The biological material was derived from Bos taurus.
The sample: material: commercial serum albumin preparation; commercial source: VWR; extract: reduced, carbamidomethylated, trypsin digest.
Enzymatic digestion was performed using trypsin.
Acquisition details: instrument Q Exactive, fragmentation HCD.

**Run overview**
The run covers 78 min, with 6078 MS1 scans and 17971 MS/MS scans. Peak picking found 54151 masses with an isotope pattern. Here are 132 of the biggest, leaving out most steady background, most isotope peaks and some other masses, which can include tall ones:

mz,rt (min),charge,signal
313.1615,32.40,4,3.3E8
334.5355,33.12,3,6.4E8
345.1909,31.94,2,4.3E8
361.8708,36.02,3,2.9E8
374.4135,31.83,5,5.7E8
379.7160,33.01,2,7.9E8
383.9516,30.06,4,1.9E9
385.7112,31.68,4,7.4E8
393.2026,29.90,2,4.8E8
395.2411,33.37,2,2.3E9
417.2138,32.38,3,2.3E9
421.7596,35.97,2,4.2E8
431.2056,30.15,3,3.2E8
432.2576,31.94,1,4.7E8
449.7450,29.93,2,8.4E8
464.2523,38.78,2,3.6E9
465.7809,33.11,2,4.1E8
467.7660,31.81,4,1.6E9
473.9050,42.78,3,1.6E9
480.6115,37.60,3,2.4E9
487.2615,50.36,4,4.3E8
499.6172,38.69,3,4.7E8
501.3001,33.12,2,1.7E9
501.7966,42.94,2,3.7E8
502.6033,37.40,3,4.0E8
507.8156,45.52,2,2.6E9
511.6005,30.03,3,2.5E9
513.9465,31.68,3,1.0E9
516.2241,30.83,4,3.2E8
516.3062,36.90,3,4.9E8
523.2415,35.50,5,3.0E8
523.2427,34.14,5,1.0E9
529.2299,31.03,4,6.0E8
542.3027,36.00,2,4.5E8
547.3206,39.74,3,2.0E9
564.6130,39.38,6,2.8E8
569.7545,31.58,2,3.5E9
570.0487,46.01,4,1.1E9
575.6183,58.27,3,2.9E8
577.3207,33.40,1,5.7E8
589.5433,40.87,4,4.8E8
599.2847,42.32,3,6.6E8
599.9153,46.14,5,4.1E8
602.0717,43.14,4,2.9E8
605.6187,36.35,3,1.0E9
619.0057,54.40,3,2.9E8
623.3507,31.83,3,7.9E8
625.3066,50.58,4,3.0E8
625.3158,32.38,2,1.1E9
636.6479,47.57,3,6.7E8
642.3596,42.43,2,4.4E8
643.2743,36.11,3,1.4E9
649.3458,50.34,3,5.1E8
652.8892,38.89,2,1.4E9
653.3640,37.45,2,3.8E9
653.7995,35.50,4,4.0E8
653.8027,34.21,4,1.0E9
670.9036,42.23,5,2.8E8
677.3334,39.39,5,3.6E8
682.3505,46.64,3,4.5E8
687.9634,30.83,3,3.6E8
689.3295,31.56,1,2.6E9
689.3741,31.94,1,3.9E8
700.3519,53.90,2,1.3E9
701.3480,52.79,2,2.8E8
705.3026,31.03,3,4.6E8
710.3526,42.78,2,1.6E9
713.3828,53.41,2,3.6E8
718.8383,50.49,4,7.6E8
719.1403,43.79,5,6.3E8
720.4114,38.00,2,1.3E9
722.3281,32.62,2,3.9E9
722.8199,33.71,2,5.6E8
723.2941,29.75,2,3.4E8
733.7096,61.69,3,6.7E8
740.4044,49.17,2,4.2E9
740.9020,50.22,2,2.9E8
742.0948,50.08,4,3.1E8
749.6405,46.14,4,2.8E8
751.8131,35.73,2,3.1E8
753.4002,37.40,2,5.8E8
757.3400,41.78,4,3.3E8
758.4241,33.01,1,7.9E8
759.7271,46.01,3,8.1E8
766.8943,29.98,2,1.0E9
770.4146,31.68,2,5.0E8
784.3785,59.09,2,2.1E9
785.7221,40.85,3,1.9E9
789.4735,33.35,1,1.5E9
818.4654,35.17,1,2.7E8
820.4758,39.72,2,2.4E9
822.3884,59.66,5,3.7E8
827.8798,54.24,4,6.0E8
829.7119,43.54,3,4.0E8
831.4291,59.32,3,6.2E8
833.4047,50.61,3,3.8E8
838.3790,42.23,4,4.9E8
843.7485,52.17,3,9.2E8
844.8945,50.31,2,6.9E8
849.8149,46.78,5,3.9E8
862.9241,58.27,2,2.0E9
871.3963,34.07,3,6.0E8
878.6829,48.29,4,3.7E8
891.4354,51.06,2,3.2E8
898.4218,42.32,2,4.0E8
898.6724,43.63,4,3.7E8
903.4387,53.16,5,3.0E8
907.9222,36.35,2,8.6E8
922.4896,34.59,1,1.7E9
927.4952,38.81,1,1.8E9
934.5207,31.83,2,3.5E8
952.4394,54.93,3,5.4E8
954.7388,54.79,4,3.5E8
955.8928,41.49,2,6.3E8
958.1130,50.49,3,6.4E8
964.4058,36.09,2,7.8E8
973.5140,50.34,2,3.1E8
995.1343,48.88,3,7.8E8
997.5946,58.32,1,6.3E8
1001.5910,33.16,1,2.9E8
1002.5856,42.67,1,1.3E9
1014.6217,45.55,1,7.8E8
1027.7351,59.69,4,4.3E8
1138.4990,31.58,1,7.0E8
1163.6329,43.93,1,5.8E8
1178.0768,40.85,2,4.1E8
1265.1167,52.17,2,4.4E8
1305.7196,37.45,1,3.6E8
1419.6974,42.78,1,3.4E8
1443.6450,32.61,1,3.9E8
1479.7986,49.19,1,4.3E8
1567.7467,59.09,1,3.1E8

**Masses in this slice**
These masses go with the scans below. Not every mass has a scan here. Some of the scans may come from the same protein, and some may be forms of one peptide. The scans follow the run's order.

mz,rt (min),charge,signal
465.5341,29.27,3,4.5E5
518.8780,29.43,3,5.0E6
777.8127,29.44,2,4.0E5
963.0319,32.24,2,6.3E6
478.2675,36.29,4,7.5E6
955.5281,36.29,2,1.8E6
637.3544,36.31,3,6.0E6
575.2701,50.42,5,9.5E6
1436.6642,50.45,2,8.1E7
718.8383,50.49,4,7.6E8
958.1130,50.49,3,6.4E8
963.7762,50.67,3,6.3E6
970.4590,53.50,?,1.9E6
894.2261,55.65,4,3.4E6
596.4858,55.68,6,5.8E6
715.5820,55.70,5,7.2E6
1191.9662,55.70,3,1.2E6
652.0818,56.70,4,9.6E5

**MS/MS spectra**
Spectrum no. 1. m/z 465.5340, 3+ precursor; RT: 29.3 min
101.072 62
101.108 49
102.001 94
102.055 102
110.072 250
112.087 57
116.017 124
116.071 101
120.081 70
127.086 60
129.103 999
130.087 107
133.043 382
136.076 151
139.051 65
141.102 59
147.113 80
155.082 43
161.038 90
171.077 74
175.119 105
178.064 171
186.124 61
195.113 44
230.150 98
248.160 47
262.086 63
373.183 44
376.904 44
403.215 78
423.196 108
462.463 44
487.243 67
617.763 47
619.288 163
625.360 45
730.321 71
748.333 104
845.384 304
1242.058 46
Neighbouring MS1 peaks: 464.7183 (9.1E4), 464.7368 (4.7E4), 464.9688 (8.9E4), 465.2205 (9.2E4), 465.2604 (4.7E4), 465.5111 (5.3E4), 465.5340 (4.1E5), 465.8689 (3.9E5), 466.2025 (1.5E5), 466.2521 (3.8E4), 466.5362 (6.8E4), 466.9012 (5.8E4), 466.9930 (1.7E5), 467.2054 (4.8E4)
Labelled peaks: 116.071 y1 +P; 403.215 y3 +RM; 619.288 y5 +SE; 748.333 y6 +E; 845.384 y7 +P; 423.196 y7^2+; 487.243 y8^2+ +K; 730.321 y6-18; 133.043 a1; 373.183 int SER; 101.108 imm K; 102.055 imm E; 112.087 imm R-17
Best candidate: C(cam)C(cam)TKPESERMP
Conf.: high, 99%
Protein: Albumin (ALB, P02769)

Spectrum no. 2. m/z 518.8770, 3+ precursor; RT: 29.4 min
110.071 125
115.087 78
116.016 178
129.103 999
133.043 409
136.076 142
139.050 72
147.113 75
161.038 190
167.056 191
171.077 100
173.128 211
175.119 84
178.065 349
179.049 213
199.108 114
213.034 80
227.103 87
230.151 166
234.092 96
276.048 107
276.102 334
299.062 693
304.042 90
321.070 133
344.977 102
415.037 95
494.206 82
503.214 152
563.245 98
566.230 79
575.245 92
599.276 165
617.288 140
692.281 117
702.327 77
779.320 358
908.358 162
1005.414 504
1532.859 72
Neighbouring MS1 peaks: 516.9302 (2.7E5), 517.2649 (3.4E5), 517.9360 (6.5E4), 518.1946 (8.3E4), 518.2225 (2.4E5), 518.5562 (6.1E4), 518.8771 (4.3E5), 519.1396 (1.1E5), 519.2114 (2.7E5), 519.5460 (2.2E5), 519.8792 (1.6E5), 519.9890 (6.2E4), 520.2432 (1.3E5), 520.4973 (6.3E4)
Against scan 1, this peptide measures about 160.03 Da heavier. Moved by the same mass: that scan's y1 to 276.102 (y2 here), y3 to 563.245 (y4 here), y5 to 779.320 (y6 here), y6 to 908.358 (y7 here), y7 to 1005.414 (y8 here).
Labelled peaks: 179.049 y1 +C(cam); 276.102 y2 +P; 563.245 y4 +RM; 692.281 y5 +E; 779.320 y6 +S; 908.358 y7 +E; 1005.414 y8 +P; 503.214 y8^2+; 321.070 b2 +C(cam)C(cam); 161.038 y1-18; 494.206 y8-18^2+; 566.230 b9-17^2+; 133.043 a1; 599.276 int PESER
Best candidate: C(cam)C(cam)TKPESERMPC(cam)
Conf.: high, 99%
Protein: Albumin (ALB, P02769)

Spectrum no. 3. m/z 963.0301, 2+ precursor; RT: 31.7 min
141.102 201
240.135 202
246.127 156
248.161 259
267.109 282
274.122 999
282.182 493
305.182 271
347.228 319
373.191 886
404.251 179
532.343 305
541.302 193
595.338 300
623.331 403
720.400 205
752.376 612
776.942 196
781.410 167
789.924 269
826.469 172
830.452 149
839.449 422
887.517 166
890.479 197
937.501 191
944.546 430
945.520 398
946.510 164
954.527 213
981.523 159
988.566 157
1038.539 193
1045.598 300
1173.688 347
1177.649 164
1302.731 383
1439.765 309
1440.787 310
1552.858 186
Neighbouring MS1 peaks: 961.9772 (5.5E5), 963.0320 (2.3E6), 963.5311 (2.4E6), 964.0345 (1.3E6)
Labelled peaks: 248.161 y2 +TK; 347.228 y3 +V; 532.343 y4 +K(cam); 944.546 y8; 1045.598 y9 +T; 1173.688 y10 +K; 1302.731 y11 +E; 1439.765 y12 +H; 720.400 y12^2+; 1552.858 y13 +L; 776.942 y13^2+; 826.469 y14^2+ +V; 274.122 b2 +LC(cam); 373.191 b3 +V; 623.331 b5 +LH; 752.376 b6 +E; 981.523 b8 +KT; 1177.649 b10 +PV; 789.924 b13^2+ +SEK(cam); 839.449 b14^2+ +V; 830.452 y7-17; 781.410 b13-17^2+; 246.127 a2; 595.338 a5; 954.527 precursor-17^2+; 267.109 int HE
Best candidate: LC(cam)VLHEKTPVSEK(cam)VTK
Conf.: medium, 65%
Next best: LC(cam)VLHEKTPVSE(cam)KVTK [very low, 5%]; something else [very low, 30%]
Protein: Albumin (ALB, P02769), if the peptide is right

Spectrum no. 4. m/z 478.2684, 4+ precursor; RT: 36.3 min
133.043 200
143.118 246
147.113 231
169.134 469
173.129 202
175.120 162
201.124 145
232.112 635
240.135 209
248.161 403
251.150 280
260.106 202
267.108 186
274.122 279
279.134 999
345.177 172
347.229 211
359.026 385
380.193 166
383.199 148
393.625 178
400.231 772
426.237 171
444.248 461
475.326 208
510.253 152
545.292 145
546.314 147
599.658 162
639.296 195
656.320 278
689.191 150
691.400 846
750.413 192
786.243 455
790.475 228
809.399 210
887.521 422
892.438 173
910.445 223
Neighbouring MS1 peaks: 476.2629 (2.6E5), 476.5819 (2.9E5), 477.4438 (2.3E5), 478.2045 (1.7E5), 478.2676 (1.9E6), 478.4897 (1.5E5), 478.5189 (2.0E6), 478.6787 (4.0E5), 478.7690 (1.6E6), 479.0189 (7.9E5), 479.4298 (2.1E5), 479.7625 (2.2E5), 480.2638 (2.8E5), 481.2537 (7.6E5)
Labelled peaks: 147.113 y1 +K; 248.161 y2 +T; 347.229 y3 +V; 475.326 y4 +K; 691.400 y6 +SE; 790.475 y7 +V; 887.521 y8 +P; 546.314 y14^3+; 599.658 y15^3+ +C(cam); 274.122 b2 +LC(cam); 345.177 int SEK; 380.193 int LHE; 444.248 int VSEK; 510.253 int C(cam)VLH; 133.043 imm C(cam); 143.118 imm K(ac)
Best candidate: LC(cam)VLHEK(ac)TPVSEKVTK
Conf.: high, 98%
Protein: Albumin (ALB, P02769)

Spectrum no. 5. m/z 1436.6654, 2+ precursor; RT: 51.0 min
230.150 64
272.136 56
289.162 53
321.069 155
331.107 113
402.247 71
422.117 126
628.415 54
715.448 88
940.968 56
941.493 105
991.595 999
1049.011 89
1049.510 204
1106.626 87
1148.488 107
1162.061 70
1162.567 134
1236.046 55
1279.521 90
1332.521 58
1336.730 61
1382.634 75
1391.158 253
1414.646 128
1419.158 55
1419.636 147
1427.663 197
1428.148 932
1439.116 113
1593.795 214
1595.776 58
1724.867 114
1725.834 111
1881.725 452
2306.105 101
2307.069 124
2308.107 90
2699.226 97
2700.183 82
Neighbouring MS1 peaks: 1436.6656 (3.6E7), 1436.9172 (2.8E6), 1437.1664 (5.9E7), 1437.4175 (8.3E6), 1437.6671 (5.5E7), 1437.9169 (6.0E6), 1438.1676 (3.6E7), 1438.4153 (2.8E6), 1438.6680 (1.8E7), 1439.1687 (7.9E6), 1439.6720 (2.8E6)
Relative to scan 2, this peptide measures about 1317.71 Da heavier. Recurring here: scan 2's b2. Shifted by that mass, divided by the ion's charge: scan 2's y2 to 1593.795 (y13 here), y8^2+ to 1162.061 (y19^2+ here).
Labelled peaks: 289.162 y2 +NR; 402.247 y3 +L; 628.415 y5 +LI; 715.448 y6 +S; 991.595 y8 +YL; 1106.626 y9 +D; 1593.795 y13; 940.968 y15^2+ +RM; 1049.011 y17^2+ +SE; 1162.061 y19^2+ +PE; 321.069 b2 +C(cam)C(cam); 422.117 b3 +T; 1148.488 b9; 1279.521 b10 +M; 1881.725 b15; 1236.046 b20^2+; 272.136 y2-17; 1427.663 precursor-18^2+; 1428.148 precursor-17^2+; 230.150 int TK; 1049.510 y17^2+ isotope; 1162.567 y19^2+ isotope
Best candidate: C(cam)C(cam)TKPESERMPC(cam)TEDYLSLILNR
Conf.: high, 99%
Protein: Albumin (ALB, P02769)

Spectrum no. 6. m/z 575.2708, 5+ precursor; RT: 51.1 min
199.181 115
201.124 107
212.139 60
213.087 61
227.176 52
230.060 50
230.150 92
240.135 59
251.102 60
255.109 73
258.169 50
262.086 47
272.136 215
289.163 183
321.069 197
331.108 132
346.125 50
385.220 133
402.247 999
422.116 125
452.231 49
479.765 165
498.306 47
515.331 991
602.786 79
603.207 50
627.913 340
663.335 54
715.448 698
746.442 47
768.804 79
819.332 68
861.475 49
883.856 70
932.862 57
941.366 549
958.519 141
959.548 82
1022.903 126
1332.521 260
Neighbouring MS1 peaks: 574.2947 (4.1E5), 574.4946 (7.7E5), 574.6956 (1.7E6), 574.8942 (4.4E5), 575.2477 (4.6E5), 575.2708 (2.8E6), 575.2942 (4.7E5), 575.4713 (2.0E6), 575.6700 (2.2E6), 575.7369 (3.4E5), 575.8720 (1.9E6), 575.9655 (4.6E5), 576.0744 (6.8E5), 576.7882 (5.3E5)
Same neutral mass as scan 5, in a different charge state and at about the same time. Shared peaks include that scan's b2, b3, y2, y3 and y6.
Labelled peaks: 289.163 y2 +NR; 402.247 y3 +L; 515.331 y4 +I; 258.169 y4^2+; 715.448 y6 +SL; 321.069 b2 +C(cam)C(cam); 422.116 b3 +T; 768.804 b12^2+; 819.332 b13^2+ +T; 883.856 b14^2+ +E; 941.366 b15^2+ +D; 627.913 b15^3+; 1022.903 b16^2+ +Y; 272.136 y2-17; 385.220 y3-17; 498.306 y4-17; 932.862 b15-17^2+; 199.181 int LI-28; 201.124 int LS; 212.139 int TK-18; 227.176 int LI; 230.150 int TK; 262.086 int C(cam)T; 346.125 int ESE; 603.207 int PC(cam)TED
Best candidate: C(cam)C(cam)TKPESERMPC(cam)TEDYLSLILNR
Conf.: high, 99%
Protein: Albumin (ALB, P02769)

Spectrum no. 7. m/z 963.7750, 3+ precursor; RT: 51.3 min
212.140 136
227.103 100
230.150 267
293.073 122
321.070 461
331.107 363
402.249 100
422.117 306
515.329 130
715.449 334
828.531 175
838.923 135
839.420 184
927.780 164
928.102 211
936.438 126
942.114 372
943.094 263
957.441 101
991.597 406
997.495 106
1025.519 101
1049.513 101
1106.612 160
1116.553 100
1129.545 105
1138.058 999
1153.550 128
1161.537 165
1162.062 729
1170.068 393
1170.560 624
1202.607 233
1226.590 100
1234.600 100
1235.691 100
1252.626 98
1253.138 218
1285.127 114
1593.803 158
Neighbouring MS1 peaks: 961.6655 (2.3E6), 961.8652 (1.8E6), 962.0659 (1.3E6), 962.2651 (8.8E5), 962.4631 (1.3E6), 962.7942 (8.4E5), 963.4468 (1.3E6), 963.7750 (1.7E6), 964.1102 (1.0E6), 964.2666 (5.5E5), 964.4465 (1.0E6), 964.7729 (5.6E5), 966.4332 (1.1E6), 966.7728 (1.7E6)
Labelled peaks: 402.249 y3 +LNR; 515.329 y4 +I; 715.449 y6 +SL; 828.531 y7 +L; 991.597 y8 +Y; 1106.612 y9 +D; 1593.803 y13; 1170.068 y19^2+; 321.070 b2 +C(cam)C(cam); 422.117 b3 +T; 1138.058 y19-64^2+; 1161.537 y19-17^2+; 293.073 a2; 942.114 precursor-64^3+; 957.441 precursor-18^3+; 1170.560 y19^2+ isotope
Best candidate: C(cam)C(cam)TKPESERM(ox)PC(cam)TEDYLSLILNR as its M+1 isotope
Conf.: very low, 30%
Next best: something else [medium, 70%]
Protein: Albumin (ALB, P02769), if the peptide is right

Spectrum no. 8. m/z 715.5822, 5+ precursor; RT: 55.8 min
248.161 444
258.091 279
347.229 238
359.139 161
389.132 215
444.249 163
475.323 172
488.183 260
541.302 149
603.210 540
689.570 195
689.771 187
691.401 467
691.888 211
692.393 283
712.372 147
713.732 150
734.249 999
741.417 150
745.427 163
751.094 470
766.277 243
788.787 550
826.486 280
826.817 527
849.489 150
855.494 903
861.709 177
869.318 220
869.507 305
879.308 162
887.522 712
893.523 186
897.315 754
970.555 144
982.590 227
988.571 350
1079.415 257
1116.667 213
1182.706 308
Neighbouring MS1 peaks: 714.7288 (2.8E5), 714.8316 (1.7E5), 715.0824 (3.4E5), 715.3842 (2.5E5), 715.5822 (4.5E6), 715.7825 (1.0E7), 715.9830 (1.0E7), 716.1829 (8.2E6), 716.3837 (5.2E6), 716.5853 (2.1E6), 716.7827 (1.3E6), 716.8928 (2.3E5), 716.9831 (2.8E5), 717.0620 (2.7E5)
Against scan 4, the neutral mass is about 1663.83 Da heavier. Shared peaks include that scan's y2, y3, y4, y6 and y8.
Labelled peaks: 248.161 y2 +TK; 347.229 y3 +V; 475.323 y4 +K; 691.401 y6 +SE; 887.522 y8 +PV; 988.571 y9 +T; 1116.667 y10 +K; 691.888 y12^2+ +HE; 751.094 y19^3+; 788.787 y20^3+ +I; 826.486 y21^3+ +L; 855.494 y22^3+ +S; 389.132 b3 +MPC(cam); 734.249 b6 +TED; 897.315 b7 +Y; 869.507 y8-18; 970.555 y9-18; 879.308 b7-18; 1079.415 b9-18; 869.318 a7; 258.091 int PC(cam); 359.139 int PC(cam)T; 444.249 int VSEK; 488.183 int PC(cam)TE; 541.302 int PVSEK; 603.210 int PC(cam)TED; 766.277 int PC(cam)TEDY; 692.393 y12^2+ isotope; 826.817 y21^3+ isotope
Best candidate: MPC(cam)TEDYLSLILNRLC(cam)VLHEKTPVSEKVTK
Conf.: high, 99%
Protein: Albumin (ALB, P02769)

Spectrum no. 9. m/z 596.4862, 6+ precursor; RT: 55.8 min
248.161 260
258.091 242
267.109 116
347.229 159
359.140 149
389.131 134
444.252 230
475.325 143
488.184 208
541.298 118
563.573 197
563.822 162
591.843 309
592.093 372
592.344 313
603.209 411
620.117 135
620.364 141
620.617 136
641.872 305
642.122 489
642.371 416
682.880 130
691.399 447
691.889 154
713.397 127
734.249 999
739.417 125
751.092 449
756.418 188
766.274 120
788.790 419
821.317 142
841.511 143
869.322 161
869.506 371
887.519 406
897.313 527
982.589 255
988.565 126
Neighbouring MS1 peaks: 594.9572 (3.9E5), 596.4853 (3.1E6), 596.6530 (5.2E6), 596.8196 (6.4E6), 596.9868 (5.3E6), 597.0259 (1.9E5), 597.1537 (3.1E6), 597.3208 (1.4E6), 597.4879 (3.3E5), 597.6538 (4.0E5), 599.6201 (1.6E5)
The same neutral mass as scan 8, in a different charge state and at about the same time. Shared peaks include that scan's y3, y4, y6, y8, y9, y12^2+, y19^3+ and y20^3+.
Labelled peaks: 248.161 y2 +TK; 347.229 y3 +V; 475.325 y4 +K; 691.399 y6 +SE; 887.519 y8 +PV; 988.565 y9 +T; 691.889 y12^2+ +HEK; 713.397 y18^3+; 751.092 y19^3+ +L; 788.790 y20^3+ +I; 389.131 b3 +MPC(cam); 734.249 b6 +TED; 897.313 b7 +Y; 869.506 y8-18; 682.880 y12-18^2+; 739.417 y13-18^2+; 869.322 a7; 258.091 int PC(cam); 267.109 int HE; 359.140 int PC(cam)T; 488.184 int PC(cam)TE; 541.298 int PVSEK; 603.209 int PC(cam)TED; 766.274 int PC(cam)TEDY
Best candidate: MPC(cam)TEDYLSLILNRLC(cam)VLHEKTPVSEKVTK
Conf.: fairly high, 90%
Protein: Albumin (ALB, P02769)

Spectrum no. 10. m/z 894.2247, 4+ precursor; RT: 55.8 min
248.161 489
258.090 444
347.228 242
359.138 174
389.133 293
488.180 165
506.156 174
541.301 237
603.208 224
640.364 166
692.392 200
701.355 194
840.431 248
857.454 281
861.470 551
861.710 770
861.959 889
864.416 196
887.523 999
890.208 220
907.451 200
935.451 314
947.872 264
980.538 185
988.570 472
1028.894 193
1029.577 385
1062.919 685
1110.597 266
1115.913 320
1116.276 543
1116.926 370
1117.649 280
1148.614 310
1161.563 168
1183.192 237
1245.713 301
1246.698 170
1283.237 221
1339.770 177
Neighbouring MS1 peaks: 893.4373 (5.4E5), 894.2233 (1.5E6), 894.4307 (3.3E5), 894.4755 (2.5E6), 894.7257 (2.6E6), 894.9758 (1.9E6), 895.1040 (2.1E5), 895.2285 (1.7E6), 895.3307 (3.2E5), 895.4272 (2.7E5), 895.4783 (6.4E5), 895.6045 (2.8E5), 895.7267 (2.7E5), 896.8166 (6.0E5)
Same neutral mass as scan 9, in a different charge state and at about the same time. Recurring here: that scan's b3, y2, y3, y8 and y9.
Labelled peaks: 248.161 y2 +TK; 347.228 y3 +V; 887.523 y8; 988.570 y9 +T; 1245.713 y11 +EK; 1028.894 y26^3+; 1115.913 y28^3+ +C(cam)T; 389.133 b3 +MPC(cam); 359.138 int PC(cam)T; 488.180 int PC(cam)TE; 506.156 int C(cam)TED; 541.301 int PVSEK; 603.208 int PC(cam)TED; 640.364 int PVSEKV
Best candidate: MPC(cam)TEDYLSLILNRLC(cam)VLHEKTPVSEKVTK
Conf.: fairly high, 90%
Protein: Albumin (ALB, P02769)

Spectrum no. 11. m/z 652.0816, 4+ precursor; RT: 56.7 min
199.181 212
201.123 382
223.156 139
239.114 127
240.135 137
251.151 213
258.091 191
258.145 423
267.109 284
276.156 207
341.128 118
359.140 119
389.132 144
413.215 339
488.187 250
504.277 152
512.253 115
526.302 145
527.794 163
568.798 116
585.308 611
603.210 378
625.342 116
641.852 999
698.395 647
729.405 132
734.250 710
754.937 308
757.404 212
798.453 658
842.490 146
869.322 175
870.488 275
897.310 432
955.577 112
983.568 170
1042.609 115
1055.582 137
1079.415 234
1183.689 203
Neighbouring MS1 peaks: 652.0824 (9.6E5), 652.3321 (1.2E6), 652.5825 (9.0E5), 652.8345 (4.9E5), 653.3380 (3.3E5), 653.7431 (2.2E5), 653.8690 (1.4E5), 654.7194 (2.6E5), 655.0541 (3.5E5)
Compared with scan 9, this peptide measures about 968.58 Da lighter. Shared peaks include scan 9's b3, b6 and b7.
Labelled peaks: 276.156 y2 +EK; 413.215 y3 +H; 526.302 y4 +L; 527.794 y8^2+; 585.308 y9^2+ +N(deam); 641.852 y10^2+ +L; 698.395 y11^2+ +I; 754.937 y12^2+ +L; 798.453 y13^2+ +S; 389.132 b3 +MPC(cam); 734.250 b6 +TED; 897.310 b7 +Y; 258.145 y2-18; 1079.415 b9-18; 869.322 a7; 201.123 int LS; 223.156 int LH-28; 239.114 int HE-28; 251.151 int LH; 258.091 int PC(cam); 267.109 int HE; 341.128 int PC(cam)T-18; 359.140 int PC(cam)T; 603.210 int PC(cam)TED
Best candidate: MPC(cam)TEDYLSLILN(deam)RLC(cam)VLHEK
Conf.: fairly high, 95%
Protein: Albumin (ALB, P02769)

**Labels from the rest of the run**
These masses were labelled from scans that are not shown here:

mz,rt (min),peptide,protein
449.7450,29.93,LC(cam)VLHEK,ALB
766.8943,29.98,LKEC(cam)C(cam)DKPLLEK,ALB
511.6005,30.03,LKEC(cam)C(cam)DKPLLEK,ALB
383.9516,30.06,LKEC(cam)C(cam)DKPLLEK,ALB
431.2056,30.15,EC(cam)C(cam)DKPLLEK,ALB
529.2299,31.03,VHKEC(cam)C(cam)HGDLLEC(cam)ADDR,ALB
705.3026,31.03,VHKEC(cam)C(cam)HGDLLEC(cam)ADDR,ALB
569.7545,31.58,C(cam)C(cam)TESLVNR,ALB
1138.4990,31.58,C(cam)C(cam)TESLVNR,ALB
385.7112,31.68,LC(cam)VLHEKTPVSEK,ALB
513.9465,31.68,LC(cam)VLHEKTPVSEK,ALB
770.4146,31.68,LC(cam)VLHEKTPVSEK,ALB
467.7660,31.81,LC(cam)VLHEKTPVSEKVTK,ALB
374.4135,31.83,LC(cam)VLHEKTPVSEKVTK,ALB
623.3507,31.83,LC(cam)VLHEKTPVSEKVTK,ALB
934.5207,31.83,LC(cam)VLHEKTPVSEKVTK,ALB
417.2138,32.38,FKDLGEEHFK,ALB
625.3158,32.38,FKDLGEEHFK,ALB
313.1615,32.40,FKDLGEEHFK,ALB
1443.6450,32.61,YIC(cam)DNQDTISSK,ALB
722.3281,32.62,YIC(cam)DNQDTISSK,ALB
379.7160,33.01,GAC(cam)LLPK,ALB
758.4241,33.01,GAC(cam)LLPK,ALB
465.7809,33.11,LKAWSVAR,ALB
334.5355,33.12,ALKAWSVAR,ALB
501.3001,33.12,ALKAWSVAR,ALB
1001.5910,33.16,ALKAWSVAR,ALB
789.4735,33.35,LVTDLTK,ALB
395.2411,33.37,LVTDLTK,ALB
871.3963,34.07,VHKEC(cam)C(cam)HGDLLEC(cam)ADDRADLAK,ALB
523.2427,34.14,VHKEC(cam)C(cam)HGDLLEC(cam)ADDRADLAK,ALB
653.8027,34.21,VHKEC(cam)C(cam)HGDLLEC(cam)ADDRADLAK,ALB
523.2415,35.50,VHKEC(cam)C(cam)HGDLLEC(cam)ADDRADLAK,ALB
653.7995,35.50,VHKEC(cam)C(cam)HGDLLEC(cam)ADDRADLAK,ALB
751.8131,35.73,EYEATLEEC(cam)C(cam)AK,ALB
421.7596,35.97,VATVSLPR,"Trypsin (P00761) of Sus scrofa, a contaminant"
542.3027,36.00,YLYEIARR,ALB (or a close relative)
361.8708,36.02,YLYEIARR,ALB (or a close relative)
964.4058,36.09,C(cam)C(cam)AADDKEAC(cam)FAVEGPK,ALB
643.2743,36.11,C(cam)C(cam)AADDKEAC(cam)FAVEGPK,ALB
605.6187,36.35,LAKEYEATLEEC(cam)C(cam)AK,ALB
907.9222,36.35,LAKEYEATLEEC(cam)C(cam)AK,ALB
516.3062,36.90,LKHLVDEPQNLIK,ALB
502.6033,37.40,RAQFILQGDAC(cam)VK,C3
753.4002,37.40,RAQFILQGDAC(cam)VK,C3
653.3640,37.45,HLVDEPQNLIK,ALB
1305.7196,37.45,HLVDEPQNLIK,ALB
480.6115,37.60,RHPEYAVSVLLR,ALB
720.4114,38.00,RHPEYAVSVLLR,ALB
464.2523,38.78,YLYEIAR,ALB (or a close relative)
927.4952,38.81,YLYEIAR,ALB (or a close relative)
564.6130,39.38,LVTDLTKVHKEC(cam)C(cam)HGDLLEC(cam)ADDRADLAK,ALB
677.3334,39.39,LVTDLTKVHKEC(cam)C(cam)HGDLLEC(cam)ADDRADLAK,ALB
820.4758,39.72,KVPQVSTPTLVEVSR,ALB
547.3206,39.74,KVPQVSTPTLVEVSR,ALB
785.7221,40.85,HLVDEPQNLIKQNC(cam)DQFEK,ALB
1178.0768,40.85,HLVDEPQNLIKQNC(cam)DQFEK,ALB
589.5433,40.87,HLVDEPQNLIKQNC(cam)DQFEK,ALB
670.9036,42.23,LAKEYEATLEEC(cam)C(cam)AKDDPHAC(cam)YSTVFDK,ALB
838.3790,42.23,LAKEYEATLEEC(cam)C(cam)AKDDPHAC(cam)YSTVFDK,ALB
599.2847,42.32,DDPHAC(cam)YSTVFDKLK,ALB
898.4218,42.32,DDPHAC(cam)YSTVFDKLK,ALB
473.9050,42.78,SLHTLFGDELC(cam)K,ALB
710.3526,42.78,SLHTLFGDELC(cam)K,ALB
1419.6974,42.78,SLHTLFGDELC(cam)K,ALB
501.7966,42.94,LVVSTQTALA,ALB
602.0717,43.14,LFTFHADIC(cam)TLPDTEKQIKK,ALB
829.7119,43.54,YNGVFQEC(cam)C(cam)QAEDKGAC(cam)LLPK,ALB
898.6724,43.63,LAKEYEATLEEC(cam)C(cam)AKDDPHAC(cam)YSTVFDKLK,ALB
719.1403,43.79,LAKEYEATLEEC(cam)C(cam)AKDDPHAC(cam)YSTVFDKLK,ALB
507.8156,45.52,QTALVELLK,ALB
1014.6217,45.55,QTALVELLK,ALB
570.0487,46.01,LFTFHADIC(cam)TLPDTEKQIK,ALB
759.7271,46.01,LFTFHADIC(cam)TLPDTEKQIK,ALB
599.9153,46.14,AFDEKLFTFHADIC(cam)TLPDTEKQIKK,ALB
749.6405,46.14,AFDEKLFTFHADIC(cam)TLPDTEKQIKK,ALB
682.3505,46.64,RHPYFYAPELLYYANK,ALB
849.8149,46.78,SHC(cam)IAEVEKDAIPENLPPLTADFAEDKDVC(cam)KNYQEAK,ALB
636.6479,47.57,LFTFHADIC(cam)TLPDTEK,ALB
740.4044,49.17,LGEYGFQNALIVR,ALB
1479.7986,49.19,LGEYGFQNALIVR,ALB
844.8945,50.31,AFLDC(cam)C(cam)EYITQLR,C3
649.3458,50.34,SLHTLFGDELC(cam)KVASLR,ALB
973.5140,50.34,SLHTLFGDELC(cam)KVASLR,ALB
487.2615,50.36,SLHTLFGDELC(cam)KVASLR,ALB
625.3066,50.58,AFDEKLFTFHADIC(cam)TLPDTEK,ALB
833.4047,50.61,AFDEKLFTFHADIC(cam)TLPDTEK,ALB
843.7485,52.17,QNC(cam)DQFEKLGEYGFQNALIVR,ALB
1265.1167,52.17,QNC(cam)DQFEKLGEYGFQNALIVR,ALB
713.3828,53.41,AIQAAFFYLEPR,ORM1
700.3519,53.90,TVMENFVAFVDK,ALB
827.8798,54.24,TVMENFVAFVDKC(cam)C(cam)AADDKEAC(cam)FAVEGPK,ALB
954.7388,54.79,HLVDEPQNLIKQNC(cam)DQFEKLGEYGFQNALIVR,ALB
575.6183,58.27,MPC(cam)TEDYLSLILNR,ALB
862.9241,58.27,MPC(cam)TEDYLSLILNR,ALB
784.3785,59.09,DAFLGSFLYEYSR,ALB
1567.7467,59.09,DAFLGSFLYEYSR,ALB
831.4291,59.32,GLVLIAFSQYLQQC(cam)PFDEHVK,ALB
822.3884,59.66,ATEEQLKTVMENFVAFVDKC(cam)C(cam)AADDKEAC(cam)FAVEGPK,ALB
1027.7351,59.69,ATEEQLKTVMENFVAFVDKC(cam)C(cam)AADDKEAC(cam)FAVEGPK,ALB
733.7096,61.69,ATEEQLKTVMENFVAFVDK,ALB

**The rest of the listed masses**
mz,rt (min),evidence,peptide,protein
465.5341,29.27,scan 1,C(cam)C(cam)TKPESERMP,ALB
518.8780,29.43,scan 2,C(cam)C(cam)TKPESERMPC(cam),ALB
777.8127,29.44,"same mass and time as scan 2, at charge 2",C(cam)C(cam)TKPESERMPC(cam),ALB
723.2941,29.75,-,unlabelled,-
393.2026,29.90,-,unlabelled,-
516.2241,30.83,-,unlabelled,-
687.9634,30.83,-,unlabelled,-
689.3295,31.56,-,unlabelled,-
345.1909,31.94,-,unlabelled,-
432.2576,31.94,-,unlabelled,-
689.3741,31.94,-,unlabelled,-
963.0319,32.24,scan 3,LC(cam)VLHEKTPVSEK(cam)VTK (uncertain),"ALB, if the peptide is right"
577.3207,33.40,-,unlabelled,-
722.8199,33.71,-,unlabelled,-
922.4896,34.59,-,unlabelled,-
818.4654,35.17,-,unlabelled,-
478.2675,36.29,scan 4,LC(cam)VLHEK(ac)TPVSEKVTK,ALB
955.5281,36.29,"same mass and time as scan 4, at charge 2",LC(cam)VLHEK(ac)TPVSEKVTK,ALB
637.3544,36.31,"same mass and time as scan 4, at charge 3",LC(cam)VLHEK(ac)TPVSEKVTK,ALB
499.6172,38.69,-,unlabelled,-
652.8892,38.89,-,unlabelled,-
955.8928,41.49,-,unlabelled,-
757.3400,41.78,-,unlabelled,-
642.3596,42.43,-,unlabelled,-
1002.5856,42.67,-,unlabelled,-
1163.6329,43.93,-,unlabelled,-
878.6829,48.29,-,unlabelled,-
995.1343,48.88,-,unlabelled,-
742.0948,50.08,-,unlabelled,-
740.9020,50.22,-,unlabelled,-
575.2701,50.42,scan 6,C(cam)C(cam)TKPESERMPC(cam)TEDYLSLILNR,ALB
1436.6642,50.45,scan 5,C(cam)C(cam)TKPESERMPC(cam)TEDYLSLILNR,ALB
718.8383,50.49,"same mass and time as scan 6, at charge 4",C(cam)C(cam)TKPESERMPC(cam)TEDYLSLILNR,ALB
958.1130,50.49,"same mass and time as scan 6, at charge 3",C(cam)C(cam)TKPESERMPC(cam)TEDYLSLILNR,ALB
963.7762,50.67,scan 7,C(cam)C(cam)TKPESERM(ox)PC(cam)TEDYLSLILNR as its M+1 isotope (only a guess),"ALB, if the peptide is right"
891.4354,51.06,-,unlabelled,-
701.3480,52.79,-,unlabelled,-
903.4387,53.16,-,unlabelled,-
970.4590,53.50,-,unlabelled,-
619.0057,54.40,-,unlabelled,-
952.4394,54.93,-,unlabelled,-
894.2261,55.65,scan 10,MPC(cam)TEDYLSLILNRLC(cam)VLHEKTPVSEKVTK,ALB
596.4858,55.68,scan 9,MPC(cam)TEDYLSLILNRLC(cam)VLHEKTPVSEKVTK,ALB
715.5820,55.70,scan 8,MPC(cam)TEDYLSLILNRLC(cam)VLHEKTPVSEKVTK,ALB
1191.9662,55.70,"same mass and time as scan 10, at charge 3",MPC(cam)TEDYLSLILNRLC(cam)VLHEKTPVSEKVTK,ALB
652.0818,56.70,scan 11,MPC(cam)TEDYLSLILN(deam)RLC(cam)VLHEK,ALB
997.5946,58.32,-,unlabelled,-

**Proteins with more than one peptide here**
- Scans 1, 2, 4, 5, 6, 8, 9, 10 and 11: 6 peptides of Albumin (ALB, P02769). These scans cover residues 460-498 of its 607 residues. Scans 3 and 7 may belong here too.